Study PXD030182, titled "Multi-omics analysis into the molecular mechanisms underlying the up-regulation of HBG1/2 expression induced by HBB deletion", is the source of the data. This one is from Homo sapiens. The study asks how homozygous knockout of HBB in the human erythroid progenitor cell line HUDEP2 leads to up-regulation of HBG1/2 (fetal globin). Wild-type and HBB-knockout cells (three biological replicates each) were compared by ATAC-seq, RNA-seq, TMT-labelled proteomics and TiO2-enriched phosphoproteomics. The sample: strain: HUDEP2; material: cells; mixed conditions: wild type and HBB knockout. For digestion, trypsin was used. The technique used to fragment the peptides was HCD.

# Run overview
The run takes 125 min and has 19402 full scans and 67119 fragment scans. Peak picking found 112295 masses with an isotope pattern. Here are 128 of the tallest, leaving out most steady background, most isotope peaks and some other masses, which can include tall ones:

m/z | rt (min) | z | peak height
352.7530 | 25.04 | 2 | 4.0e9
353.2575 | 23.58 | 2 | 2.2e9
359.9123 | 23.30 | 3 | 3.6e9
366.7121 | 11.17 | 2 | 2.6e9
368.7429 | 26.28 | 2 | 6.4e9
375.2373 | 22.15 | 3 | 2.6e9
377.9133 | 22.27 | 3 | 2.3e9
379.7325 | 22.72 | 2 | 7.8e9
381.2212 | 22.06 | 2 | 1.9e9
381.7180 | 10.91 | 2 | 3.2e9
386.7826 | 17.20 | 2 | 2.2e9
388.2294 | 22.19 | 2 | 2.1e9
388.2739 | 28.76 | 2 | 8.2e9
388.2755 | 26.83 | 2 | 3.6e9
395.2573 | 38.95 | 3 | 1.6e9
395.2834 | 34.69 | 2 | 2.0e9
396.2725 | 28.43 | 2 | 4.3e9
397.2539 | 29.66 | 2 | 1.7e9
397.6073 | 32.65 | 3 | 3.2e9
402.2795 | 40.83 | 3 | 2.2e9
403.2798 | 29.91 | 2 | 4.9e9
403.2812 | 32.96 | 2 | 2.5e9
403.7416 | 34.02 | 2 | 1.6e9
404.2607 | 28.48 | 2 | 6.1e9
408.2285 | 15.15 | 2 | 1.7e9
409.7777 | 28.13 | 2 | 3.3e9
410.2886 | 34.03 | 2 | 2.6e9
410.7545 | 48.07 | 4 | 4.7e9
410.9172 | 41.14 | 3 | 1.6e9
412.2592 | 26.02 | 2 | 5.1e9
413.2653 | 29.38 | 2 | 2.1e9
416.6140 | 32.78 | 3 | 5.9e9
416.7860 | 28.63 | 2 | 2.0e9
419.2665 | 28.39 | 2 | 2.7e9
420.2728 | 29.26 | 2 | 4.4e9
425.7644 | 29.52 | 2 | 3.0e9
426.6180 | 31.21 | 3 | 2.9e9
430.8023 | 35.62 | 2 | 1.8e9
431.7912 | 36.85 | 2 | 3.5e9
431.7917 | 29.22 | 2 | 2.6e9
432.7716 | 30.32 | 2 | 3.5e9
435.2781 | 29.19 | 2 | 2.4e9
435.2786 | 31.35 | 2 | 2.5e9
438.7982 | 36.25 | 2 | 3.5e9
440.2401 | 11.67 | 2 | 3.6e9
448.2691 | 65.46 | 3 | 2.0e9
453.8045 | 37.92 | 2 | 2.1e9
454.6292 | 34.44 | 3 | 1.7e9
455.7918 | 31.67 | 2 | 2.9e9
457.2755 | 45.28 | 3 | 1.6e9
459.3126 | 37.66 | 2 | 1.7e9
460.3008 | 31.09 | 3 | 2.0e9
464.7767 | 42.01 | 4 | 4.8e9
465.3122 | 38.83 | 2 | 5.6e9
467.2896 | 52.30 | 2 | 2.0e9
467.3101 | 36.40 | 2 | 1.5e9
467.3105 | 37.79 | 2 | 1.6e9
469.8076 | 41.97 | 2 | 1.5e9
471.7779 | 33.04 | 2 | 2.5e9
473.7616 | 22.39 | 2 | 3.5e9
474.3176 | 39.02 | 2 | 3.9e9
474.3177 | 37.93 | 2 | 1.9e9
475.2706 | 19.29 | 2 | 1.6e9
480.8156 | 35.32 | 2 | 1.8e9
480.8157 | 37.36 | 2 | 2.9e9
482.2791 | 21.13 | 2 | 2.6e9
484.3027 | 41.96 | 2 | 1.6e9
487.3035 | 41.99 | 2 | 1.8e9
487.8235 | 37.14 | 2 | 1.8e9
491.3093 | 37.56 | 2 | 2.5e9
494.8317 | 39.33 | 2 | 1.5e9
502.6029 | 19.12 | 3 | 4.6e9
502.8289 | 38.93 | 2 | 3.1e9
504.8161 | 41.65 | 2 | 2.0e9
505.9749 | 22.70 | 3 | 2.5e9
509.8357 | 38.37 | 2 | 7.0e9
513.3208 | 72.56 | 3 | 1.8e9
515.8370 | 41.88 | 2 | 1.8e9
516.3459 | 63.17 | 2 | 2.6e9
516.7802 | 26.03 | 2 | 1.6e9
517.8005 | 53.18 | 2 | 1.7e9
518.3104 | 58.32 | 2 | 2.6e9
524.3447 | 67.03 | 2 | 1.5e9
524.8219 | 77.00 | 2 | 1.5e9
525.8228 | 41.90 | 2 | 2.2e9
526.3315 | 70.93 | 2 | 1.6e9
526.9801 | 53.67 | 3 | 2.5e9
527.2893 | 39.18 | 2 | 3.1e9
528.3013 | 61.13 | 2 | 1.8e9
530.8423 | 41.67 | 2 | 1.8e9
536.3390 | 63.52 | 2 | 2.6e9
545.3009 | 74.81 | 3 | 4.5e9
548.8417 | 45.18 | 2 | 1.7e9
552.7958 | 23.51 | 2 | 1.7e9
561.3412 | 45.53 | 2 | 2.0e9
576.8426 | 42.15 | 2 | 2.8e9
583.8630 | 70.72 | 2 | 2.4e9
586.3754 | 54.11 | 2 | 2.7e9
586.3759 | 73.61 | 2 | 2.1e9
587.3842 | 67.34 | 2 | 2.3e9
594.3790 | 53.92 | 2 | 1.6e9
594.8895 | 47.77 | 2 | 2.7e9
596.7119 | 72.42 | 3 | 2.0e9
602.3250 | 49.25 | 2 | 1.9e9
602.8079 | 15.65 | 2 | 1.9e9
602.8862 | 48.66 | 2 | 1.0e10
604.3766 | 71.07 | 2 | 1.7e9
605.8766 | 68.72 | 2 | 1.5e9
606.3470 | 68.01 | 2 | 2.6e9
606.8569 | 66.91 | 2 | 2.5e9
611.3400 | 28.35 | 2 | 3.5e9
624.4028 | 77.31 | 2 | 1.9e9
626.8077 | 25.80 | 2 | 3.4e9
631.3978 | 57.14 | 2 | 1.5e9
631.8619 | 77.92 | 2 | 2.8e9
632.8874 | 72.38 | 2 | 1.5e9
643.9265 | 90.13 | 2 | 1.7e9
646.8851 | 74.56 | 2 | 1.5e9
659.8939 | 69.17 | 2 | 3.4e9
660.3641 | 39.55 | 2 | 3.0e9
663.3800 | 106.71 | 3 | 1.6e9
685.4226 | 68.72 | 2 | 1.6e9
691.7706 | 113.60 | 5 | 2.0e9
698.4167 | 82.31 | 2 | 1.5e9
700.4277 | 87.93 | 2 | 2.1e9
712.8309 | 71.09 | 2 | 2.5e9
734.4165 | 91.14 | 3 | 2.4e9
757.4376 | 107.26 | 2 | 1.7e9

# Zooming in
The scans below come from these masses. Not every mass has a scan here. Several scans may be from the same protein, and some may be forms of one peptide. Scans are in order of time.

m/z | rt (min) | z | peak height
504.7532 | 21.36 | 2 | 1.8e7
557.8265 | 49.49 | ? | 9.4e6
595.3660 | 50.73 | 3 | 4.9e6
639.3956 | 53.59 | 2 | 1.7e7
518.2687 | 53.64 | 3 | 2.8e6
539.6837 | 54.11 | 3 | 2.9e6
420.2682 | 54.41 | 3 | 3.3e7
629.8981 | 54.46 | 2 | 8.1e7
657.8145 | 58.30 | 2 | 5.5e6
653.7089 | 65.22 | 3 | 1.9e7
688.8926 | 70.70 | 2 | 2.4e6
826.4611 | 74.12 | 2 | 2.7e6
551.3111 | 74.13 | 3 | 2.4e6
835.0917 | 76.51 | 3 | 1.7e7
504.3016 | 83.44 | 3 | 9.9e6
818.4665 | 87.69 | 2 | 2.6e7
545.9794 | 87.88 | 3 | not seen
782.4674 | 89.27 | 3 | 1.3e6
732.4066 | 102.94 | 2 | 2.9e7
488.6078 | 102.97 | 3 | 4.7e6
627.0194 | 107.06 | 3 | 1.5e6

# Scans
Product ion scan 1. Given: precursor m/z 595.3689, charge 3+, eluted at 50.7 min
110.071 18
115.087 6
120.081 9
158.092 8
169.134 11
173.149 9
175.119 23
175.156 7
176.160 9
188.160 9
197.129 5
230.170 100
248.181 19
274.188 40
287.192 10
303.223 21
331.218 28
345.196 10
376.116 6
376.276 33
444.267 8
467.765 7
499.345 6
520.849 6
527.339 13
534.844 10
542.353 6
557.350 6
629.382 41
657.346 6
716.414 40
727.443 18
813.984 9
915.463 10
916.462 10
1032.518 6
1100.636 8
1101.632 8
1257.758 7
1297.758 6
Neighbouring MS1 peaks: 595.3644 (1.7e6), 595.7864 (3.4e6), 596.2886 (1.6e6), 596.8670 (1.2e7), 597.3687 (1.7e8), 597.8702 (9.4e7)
Candidate: [TMT6plex]-TPVPSK[TMT6plex]PQDK[TMT6plex] (confidence 90%)
Protein: Coiled-coil domain-containing protein 97 (CCDC97, Q96F63)
Annotation:
| m/z | ion |
|---|---|
| 230.17 | intact tag |
| 303.22 | a1 |
| 331.22 | b1 |
| 376.28 | y1 |
| 499.35 | a3 |
| 527.34 | b3 |
| 534.84 | b6++ |
| 542.35 | internal PSK[TMT6plex] |
| 629.38 | y7++ |
| 716.41 | y4 |
| 727.44 | y9++ |
| 1257.76 | y7 |

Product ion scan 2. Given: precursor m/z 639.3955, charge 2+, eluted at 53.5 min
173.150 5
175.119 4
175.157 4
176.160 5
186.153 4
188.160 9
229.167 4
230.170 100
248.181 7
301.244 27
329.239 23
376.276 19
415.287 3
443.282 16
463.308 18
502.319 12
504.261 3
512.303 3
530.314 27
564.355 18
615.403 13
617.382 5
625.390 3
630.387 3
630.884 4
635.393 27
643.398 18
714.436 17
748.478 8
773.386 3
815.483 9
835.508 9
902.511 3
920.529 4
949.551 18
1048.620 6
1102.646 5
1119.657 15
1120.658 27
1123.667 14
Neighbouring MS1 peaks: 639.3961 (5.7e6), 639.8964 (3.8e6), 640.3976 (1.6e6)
Candidate: [TMT6plex]-VNSIATSK[TMT6plex] (confidence 99%)
Protein: DNA topoisomerase 2-alpha (TOP2A, P11388)
Annotation:
| m/z | ion |
|---|---|
| 230.17 | intact tag |
| 301.24 | a1 |
| 329.24 | b1 |
| 376.28 | y1 |
| 415.29 | a2 |
| 443.28 | b2 |
| 463.31 | y2 |
| 502.32 | a3 |
| 512.30 | b3-H2O |
| 530.31 | b3 |
| 564.36 | y3 |
| 615.40 | a4 |
| 617.38 | y4-H2O |
| 625.39 | b4-H2O |
| 630.39 | parent-H2O++ |
| 630.88 | parent-NH3++ |
| 635.39 | y4 |
| 643.40 | b4 |
| 714.44 | b5 |
| 748.48 | y5 |
| 815.48 | b6 |
| 835.51 | y6 |
| 902.51 | b7 |
| 949.55 | y7 |

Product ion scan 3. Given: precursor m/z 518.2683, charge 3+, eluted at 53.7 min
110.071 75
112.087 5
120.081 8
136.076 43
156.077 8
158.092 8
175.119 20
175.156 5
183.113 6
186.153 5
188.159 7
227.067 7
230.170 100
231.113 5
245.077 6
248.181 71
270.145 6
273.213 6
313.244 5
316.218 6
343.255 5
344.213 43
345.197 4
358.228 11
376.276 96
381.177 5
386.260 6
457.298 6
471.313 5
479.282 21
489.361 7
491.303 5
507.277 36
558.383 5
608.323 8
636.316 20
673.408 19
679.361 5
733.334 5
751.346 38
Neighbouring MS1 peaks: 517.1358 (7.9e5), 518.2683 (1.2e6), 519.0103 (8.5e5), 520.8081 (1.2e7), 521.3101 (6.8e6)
Candidate: [TMT6plex]-NYEDEDS[Dehydrated]LK[TMT6plex] (confidence 75%) / [TMT6plex]-NYEDED[Dehydrated]SLK[TMT6plex] (confidence 10%)
The site of the modification is ambiguous.
Protein: DNA topoisomerase 2-alpha (TOP2A, P11388)
Annotation for the leading candidate:
| m/z | ion |
|---|---|
| 136.08 | imm(Y) |
| 183.11 | internal S[Dehydrated]L |
| 227.07 | internal ED-H2O |
| 230.17 | intact tag |
| 245.08 | internal ED |
| 316.22 | a1 |
| 344.21 | b1 |
| 376.28 | y1 |
| 479.28 | a2 |
| 489.36 | y2 |
| 507.28 | b2 |
| 558.38 | y3 |
| 608.32 | a3 |
| 636.32 | b3 |
| 673.41 | y4 |
| 733.33 | b4-H2O |
| 751.35 | b4 |

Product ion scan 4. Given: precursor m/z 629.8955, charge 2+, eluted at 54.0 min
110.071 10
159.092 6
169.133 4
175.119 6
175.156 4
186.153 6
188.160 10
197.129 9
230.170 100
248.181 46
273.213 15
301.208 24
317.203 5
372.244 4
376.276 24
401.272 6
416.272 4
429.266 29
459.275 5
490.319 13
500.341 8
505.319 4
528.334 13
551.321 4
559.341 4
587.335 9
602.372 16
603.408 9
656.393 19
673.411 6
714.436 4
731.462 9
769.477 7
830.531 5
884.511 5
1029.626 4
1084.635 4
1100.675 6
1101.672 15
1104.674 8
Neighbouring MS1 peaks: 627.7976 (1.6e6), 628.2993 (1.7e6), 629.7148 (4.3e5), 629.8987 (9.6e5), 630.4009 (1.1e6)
Candidate: [TMT6plex]-AQVQLNK[TMT6plex] (confidence 90%)
Protein: DNA topoisomerase 2-alpha (TOP2A, P11388)
Annotation:
| m/z | ion |
|---|---|
| 230.17 | intact tag |
| 273.21 | a1 |
| 301.21 | b1 |
| 376.28 | y1 |
| 401.27 | a2 |
| 429.27 | b2 |
| 490.32 | y2 |
| 500.34 | a3 |
| 528.33 | b3 |
| 603.41 | y3 |
| 656.39 | b4 |
| 714.44 | y4-NH3 |
| 731.46 | y4 |
| 769.48 | b5 |
| 830.53 | y5 |

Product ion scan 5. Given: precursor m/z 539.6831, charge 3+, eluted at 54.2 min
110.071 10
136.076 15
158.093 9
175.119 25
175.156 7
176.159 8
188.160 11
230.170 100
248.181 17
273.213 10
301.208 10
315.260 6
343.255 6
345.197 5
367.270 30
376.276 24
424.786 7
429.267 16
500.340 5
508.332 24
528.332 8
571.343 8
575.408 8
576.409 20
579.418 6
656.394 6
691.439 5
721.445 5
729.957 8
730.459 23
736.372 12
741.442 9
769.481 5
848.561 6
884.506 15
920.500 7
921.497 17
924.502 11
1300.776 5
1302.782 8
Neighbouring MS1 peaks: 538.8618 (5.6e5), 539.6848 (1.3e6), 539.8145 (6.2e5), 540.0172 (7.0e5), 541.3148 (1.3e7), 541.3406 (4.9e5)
Compared with scan 4, this peptide measures about 358.25 Da heavier. The peaks in common include that scan's b1, b2, b3, b4, b5 and y1. Moved by the same mass: that scan's y2 to 848.56 (y3 here).
Candidate: [TMT6plex]-AQVQLN[Deamidated]K[TMT6plex]K[TMT6plex] (confidence 99%)
Protein: DNA topoisomerase 2-alpha (TOP2A, P11388)
Annotation:
| m/z | ion |
|---|---|
| 230.17 | intact tag |
| 273.21 | a1 |
| 301.21 | b1 |
| 367.27 | y2++ |
| 376.28 | y1 |
| 424.79 | y3++ |
| 429.27 | b2 |
| 500.34 | a3 |
| 528.33 | b3 |
| 656.39 | b4 |
| 769.48 | b5 |
| 848.56 | y3 |
| 884.51 | b6 |

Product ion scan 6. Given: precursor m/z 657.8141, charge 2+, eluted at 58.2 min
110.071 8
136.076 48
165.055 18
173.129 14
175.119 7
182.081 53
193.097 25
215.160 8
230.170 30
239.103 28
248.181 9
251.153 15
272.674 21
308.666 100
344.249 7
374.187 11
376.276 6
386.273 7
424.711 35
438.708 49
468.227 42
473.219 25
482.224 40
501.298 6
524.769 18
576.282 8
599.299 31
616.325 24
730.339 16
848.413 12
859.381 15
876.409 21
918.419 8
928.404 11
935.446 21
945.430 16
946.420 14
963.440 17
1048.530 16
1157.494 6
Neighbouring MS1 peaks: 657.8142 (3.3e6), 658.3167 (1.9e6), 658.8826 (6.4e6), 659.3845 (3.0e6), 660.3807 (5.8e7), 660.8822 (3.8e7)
Candidate: [TMT6plex]-RDDMESLGY (confidence 99%)
Protein: Casein kinase I isoform alpha (CSNK1A1, P48729) (or a close relative)
Annotation:
| m/z | ion |
|---|---|
| 136.08 | imm(Y) |
| 182.08 | y1 |
| 230.17 | intact tag |
| 239.10 | y2 |
| 374.19 | b4++ |
| 386.27 | b1 |
| 438.71 | b5++ |
| 473.22 | b6-H2O++ |
| 482.22 | b6++ |
| 501.30 | b2 |
| 599.30 | b3-NH3 |
| 616.33 | b3 |
| 730.34 | b4-NH3 |
| 848.41 | a5 |
| 859.38 | b5-NH3 |
| 876.41 | b5 |
| 935.45 | a6 |
| 945.43 | b6-H2O |
| 946.42 | b6-NH3 |
| 963.44 | b6 |

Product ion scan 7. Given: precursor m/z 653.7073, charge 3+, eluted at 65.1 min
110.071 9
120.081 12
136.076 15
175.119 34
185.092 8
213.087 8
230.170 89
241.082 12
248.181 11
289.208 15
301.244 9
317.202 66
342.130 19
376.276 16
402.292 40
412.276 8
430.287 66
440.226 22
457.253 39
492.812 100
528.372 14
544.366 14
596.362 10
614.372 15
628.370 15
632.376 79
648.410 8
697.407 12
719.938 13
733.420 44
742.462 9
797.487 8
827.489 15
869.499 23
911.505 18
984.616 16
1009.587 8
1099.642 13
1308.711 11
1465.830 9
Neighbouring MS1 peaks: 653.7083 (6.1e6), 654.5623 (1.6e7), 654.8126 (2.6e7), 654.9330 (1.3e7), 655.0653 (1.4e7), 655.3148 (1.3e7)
Candidate: [TMT6plex]-SIPSM[Oxidation]VDGLK[TMT6plex]PGQR (confidence 99%)
Protein: DNA topoisomerase 2-alpha (TOP2A, P11388)
Annotation:
| m/z | ion |
|---|---|
| 175.12 | y1 |
| 185.09 | internal PS |
| 230.17 | intact tag |
| 289.21 | a1 |
| 317.20 | b1 |
| 402.29 | a2 |
| 412.28 | b2-H2O |
| 430.29 | b2 |
| 440.23 | y4-NH3 |
| 457.25 | y4 |
| 492.81 | y7++ |
| 528.37 | internal GLK[TMT6plex] |
| 596.36 | b4-H2O |
| 614.37 | b4 |
| 632.38 | parent-CH4SO+++ |
| 697.41 | b5-CH4SO |
| 797.49 | y5-NH3 |
| 911.51 | b7-CH4SO |
| 984.62 | y7 |
| 1099.64 | y8 |
| 1465.83 | y12-CH4SO |

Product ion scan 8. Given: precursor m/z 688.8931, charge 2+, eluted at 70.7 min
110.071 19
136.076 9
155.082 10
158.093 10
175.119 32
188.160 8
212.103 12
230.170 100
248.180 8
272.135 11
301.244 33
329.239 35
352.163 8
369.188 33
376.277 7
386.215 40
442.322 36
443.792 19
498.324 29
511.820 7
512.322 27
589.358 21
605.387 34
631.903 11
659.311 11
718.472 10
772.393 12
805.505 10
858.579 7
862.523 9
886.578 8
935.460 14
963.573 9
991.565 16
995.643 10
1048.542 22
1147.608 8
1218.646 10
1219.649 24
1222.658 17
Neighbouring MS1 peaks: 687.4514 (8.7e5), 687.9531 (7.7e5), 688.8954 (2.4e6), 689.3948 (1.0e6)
Candidate: none found

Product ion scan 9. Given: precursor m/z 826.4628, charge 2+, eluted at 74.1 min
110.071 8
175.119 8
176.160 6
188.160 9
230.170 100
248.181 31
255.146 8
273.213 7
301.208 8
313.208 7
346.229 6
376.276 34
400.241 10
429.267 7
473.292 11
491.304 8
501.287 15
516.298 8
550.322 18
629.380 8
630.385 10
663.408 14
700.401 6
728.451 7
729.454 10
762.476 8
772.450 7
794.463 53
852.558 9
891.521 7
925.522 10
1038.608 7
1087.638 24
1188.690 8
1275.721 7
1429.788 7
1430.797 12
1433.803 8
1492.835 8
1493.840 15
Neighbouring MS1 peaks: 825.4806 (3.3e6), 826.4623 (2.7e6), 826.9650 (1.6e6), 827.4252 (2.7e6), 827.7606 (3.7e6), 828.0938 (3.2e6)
Candidate: [+229.1629]-M[+15.9949]STPVEVLC[+71.0371]K[+229.1629] (confidence 90%)
Protein: Casein kinase I isoform alpha (CSNK1A1, P48729) (or a close relative)
Annotation:
| m/z | ion |
|---|---|
| 230.17 | intact tag |
| 376.28 | y1 |
| 400.24 | b2-CH4SO |
| 501.29 | b3-CH4SO |
| 550.32 | y2 |
| 663.41 | y3 |
| 762.48 | y4 |
| 794.46 | parent-CH4SO++ |
| 891.52 | y5 |
| 925.52 | b7-CH4SO |
| 1038.61 | b8-CH4SO |
| 1087.64 | y7 |
| 1188.69 | y8 |
| 1275.72 | y9 |

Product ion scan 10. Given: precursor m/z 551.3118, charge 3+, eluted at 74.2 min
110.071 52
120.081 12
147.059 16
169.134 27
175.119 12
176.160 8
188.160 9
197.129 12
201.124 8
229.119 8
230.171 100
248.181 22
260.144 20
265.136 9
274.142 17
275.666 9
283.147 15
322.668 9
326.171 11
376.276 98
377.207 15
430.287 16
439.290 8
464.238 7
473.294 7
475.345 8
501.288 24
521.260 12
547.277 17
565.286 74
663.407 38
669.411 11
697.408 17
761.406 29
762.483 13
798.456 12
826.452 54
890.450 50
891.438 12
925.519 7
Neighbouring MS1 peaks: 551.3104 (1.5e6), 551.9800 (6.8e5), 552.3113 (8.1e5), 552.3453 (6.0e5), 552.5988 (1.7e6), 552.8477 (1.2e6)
The same neutral mass as scan 9, at another charge and at about the same time. The peaks in common include scan 9's y1, y3 and y4.
Candidate: [+229.1629]-M[+15.9949]STPVEVLC[+71.0371]K[+229.1629] (confidence 90%)
Protein: Casein kinase I isoform alpha (CSNK1A1, P48729) (or a close relative)
Annotation:
| m/z | ion |
|---|---|
| 230.17 | intact tag |
| 275.67 | y2++ |
| 326.17 | internal PVE |
| 376.28 | y1 |
| 377.21 | b1 |
| 464.24 | b2 |
| 501.29 | b3-CH4SO |
| 547.28 | b3-H2O |
| 565.29 | b3 |
| 663.41 | y3 |
| 697.41 | b5-CH4SO |
| 761.41 | b5 |
| 762.48 | y4 |
| 826.45 | b6-CH4SO |
| 890.45 | b6 |
| 925.52 | b7-CH4SO |

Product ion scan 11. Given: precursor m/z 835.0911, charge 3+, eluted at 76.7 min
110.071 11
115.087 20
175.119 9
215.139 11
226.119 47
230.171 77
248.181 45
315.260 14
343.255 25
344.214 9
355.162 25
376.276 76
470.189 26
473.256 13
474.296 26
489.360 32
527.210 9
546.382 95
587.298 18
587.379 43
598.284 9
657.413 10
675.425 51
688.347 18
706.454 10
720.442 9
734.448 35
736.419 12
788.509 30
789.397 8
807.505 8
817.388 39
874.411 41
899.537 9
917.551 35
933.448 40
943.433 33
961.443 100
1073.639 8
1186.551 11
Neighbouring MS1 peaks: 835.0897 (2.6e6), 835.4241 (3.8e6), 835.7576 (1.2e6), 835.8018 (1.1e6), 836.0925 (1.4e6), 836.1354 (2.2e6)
Candidate: [TMT6plex]-NENTEGSPQEDGVELEGLK[TMT6plex] (confidence 99%)
Protein: DNA topoisomerase 2-alpha (TOP2A, P11388)
Annotation:
| m/z | ion |
|---|---|
| 226.12 | internal PQ |
| 230.17 | intact tag |
| 344.21 | b1 |
| 355.16 | internal PQE |
| 376.28 | y1 |
| 470.19 | internal PQED |
| 473.26 | b2 |
| 489.36 | y2 |
| 527.21 | internal PQEDG |
| 546.38 | y3 |
| 587.30 | b3 |
| 657.41 | y4-H2O |
| 675.43 | y4 |
| 688.35 | b4 |
| 788.51 | y5 |
| 789.40 | a5 |
| 817.39 | b5 |
| 874.41 | b6 |
| 899.54 | y6-H2O |
| 917.55 | y6 |
| 933.45 | a7 |
| 943.43 | b7-H2O |
| 961.44 | b7 |
| 1073.64 | y8 |
| 1186.55 | b9 |

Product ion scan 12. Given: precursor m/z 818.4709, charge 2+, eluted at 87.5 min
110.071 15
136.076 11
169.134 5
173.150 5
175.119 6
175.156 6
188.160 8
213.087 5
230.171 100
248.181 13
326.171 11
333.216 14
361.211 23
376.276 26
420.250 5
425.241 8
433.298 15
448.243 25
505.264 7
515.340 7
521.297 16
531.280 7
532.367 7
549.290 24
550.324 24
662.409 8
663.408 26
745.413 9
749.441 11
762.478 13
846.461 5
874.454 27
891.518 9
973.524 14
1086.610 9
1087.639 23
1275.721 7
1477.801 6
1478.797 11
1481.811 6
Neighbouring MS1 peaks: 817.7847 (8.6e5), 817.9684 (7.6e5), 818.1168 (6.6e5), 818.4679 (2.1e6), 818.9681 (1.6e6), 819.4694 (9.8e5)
Relative to scan 9, the neutral mass is about 15.98 Da lighter. The peaks in common include scan 9's y1, y2, y3, y4, y5, y7 and y9.
Candidate: [+229.1629]-MSTPVEVLC[+71.0371]K[+229.1629] (confidence 90%)
Protein: Casein kinase I isoform alpha (CSNK1A1, P48729) (or a close relative)
Annotation:
| m/z | ion |
|---|---|
| 230.17 | intact tag |
| 326.17 | internal PVE |
| 333.22 | a1 |
| 361.21 | b1 |
| 376.28 | y1 |
| 420.25 | a2 |
| 425.24 | internal PVEV |
| 448.24 | b2 |
| 521.30 | a3 |
| 531.28 | b3-H2O |
| 549.29 | b3 |
| 550.32 | y2 |
| 663.41 | y3 |
| 745.41 | b5 |
| 762.48 | y4 |
| 846.46 | a6 |
| 874.45 | b6 |
| 891.52 | y5 |
| 973.52 | b7 |
| 1086.61 | b8 |
| 1087.64 | y7 |
| 1275.72 | y9 |

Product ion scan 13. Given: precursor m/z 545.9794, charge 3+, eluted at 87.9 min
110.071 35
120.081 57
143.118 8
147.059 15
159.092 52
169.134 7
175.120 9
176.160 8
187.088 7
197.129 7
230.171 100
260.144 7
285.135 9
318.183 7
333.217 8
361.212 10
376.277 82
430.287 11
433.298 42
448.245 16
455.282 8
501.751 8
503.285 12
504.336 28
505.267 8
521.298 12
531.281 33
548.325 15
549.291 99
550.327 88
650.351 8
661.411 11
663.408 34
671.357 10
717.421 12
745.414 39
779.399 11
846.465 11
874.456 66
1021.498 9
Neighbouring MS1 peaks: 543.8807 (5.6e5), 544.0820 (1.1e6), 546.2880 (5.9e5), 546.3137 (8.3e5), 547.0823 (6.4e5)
Same neutral mass as scan 12, in a different charge state and at about the same time. Shared peaks include that scan's b1, b2, b3, b5, b6, y1, y2 and y3.
Candidate: [+229.1629]-MSTPVEVLC[+71.0371]K[+229.1629] (confidence 90%)
Protein: Casein kinase I isoform alpha (CSNK1A1, P48729) (or a close relative)
Annotation:
| m/z | ion |
|---|---|
| 169.13 | internal PV-CO |
| 197.13 | internal PV |
| 230.17 | intact tag |
| 333.22 | a1 |
| 361.21 | b1 |
| 376.28 | y1 |
| 448.25 | b2 |
| 521.30 | a3 |
| 531.28 | b3-H2O |
| 549.29 | b3 |
| 550.33 | y2 |
| 663.41 | y3 |
| 717.42 | a5 |
| 745.41 | b5 |
| 846.47 | a6 |
| 874.46 | b6 |
Another precursor seems to contribute: [TMT6plex]-SWFEGQGLAGK[TMT6plex] (3+, m/z 546.64): y2 433.30, b2 503.29, y3 504.34, b3 650.35, b4 779.40, b7 1021.50

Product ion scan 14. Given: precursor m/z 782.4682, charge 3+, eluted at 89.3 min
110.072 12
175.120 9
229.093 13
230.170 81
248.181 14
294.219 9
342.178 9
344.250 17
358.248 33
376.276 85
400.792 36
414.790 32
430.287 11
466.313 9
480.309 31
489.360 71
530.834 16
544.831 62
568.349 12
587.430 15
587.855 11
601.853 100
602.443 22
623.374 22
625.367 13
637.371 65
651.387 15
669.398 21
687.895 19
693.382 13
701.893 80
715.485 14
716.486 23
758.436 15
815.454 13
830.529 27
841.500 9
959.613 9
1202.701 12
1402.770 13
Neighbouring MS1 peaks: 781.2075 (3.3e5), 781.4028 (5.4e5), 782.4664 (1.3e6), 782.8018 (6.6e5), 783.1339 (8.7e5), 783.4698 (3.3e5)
Candidate: [TMT6plex]-K[TMT6plex]QIMENAEINNIIK[TMT6plex] (confidence 99%)
Protein: DNA topoisomerase 2-alpha (TOP2A, P11388) (or a close relative)
Annotation:
| m/z | ion |
|---|---|
| 229.09 | internal NN |
| 230.17 | intact tag |
| 294.22 | b1++ |
| 342.18 | internal INN |
| 358.25 | b2++ |
| 376.28 | y1 |
| 414.79 | b3++ |
| 480.31 | b4++ |
| 489.36 | y2 |
| 544.83 | b5++ |
| 587.43 | b1 |
| 601.85 | b6++ |
| 602.44 | y3 |
| 637.37 | b7++ |
| 693.38 | b8-NH3++ |
| 701.89 | b8++ |
| 715.49 | b2 |
| 716.49 | y4 |
| 758.44 | b9++ |
| 815.45 | b10++ |
| 830.53 | y5 |
| 959.61 | b4 |
| 1202.70 | b6 |
| 1402.77 | b8 |

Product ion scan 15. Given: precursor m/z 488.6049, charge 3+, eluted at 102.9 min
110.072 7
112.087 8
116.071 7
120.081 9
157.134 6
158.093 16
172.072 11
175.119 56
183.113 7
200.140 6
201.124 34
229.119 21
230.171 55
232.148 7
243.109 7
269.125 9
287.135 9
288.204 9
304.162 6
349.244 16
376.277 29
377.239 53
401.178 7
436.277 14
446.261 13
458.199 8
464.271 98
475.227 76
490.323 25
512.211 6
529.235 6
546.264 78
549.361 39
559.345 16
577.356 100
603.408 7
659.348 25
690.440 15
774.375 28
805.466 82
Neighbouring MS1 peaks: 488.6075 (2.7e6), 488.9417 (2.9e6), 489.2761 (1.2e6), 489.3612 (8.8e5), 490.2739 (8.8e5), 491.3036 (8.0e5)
Candidate: [TMT6plex]-FSLIDLAGNER (confidence 90%)
Protein: Kinesin-like protein KIF2A (KIF2A, O00139)
Annotation:
| m/z | ion |
|---|---|
| 112.09 | imm(R-NH3) |
| 120.08 | imm(F) |
| 158.09 | y1-NH3 |
| 172.07 | internal GN |
| 175.12 | y1 |
| 183.11 | internal SL-H2O |
| 201.12 | internal SL |
| 229.12 | internal ID |
| 230.17 | intact tag |
| 243.11 | internal AGN |
| 287.14 | y2-NH3 |
| 304.16 | y2 |
| 349.24 | a1 |
| 377.24 | b1 |
| 401.18 | y3-NH3 |
| 436.28 | a2 |
| 446.26 | b2-H2O |
| 458.20 | y4-NH3 |
| 464.27 | b2 |
| 475.23 | y4 |
| 529.24 | y5-NH3 |
| 546.26 | y5 |
| 549.36 | a3 |
| 559.35 | b3-H2O |
| 577.36 | b3 |
| 659.35 | y6 |
| 690.44 | b4 |
| 774.38 | y7 |
| 805.47 | b5 |

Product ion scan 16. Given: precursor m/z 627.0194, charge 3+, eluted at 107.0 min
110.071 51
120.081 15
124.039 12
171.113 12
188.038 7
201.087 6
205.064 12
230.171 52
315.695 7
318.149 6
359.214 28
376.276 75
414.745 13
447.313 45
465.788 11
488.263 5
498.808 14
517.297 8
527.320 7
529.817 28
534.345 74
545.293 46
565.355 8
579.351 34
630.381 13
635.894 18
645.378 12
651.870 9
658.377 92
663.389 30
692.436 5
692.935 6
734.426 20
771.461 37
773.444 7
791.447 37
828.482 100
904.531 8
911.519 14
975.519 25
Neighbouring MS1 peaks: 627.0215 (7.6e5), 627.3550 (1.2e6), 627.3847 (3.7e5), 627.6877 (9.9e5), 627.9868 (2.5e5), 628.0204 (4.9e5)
Candidate: [TMT6plex]-EWLLGM[Oxidation]LGAESAK[TMT6plex] (confidence 99%)
Protein: DNA topoisomerase 2-alpha (TOP2A, P11388)
Annotation:
| m/z | ion |
|---|---|
| 171.11 | internal LG |
| 201.09 | internal AE |
| 205.06 | internal GM[Oxidation] |
| 230.17 | intact tag |
| 318.15 | internal LGM[Oxidation] |
| 359.21 | b1 |
| 376.28 | y1 |
| 447.31 | y2 |
| 517.30 | a2 |
| 534.35 | y3 |
| 545.29 | b2 |
| 630.38 | a3 |
| 645.38 | y4-H2O |
| 658.38 | b3 |
| 663.39 | y4 |
| 734.43 | y5 |
| 771.46 | b4 |
| 791.45 | y6 |
| 828.48 | b5 |
| 904.53 | y7 |
| 911.52 | b6-CH4SO |
| 975.52 | b6 |

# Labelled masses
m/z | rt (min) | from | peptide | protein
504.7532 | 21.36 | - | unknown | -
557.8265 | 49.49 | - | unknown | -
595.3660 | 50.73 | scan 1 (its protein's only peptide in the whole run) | [TMT6plex]-TPVPSK[TMT6plex]PQDK[TMT6plex] | CCDC97 (rests on one peptide)
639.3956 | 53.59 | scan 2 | [TMT6plex]-VNSIATSK[TMT6plex] | TOP2A
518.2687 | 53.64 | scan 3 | [TMT6plex]-NYEDEDS[Dehydrated]LK[TMT6plex] (site uncertain) | TOP2A
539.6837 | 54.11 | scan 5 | [TMT6plex]-AQVQLN[Deamidated]K[TMT6plex]K[TMT6plex] | TOP2A
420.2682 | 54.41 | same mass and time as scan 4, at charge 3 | [TMT6plex]-AQVQLNK[TMT6plex] | TOP2A
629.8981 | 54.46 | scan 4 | [TMT6plex]-AQVQLNK[TMT6plex] | TOP2A
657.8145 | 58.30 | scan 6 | [TMT6plex]-RDDMESLGY | CSNK1A1 (or a close relative)
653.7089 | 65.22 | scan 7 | [TMT6plex]-SIPSM[Oxidation]VDGLK[TMT6plex]PGQR | TOP2A
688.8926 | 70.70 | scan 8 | unknown | -
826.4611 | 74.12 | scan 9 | [+229.1629]-M[+15.9949]STPVEVLC[+71.0371]K[+229.1629] | CSNK1A1 (or a close relative)
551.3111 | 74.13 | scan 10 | [+229.1629]-M[+15.9949]STPVEVLC[+71.0371]K[+229.1629] | CSNK1A1 (or a close relative)
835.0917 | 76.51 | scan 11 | [TMT6plex]-NENTEGSPQEDGVELEGLK[TMT6plex] | TOP2A
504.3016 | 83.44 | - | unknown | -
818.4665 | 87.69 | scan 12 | [+229.1629]-MSTPVEVLC[+71.0371]K[+229.1629] | CSNK1A1 (or a close relative)
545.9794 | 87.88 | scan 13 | [+229.1629]-MSTPVEVLC[+71.0371]K[+229.1629] | CSNK1A1 (or a close relative)
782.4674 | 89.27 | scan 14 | [TMT6plex]-K[TMT6plex]QIMENAEINNIIK[TMT6plex] | TOP2A (or a close relative)
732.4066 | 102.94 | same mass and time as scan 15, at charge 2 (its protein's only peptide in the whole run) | [TMT6plex]-FSLIDLAGNER | KIF2A (rests on one peptide)
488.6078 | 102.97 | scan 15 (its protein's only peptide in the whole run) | [TMT6plex]-FSLIDLAGNER | KIF2A (rests on one peptide)
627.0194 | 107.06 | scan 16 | [TMT6plex]-EWLLGM[Oxidation]LGAESAK[TMT6plex] | TOP2A

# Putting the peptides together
- Scans 2, 3, 4, 5, 7, 11, 14 and 16: 8 peptides of DNA topoisomerase 2-alpha (TOP2A, P11388). These scans cover residues 314-321, 419-426, 499-512, 521-529, 714-727, 1035-1047 and 1241-1259 of its 1531 residues. 1 of the peptides could also come from a close relative.
- Scans 6, 9, 10, 12 and 13: 2 peptides of Casein kinase I isoform alpha (CSNK1A1, P48729). These scans cover residues 201-209 and 241-250 of its 337 residues. Each could also come from a close relative.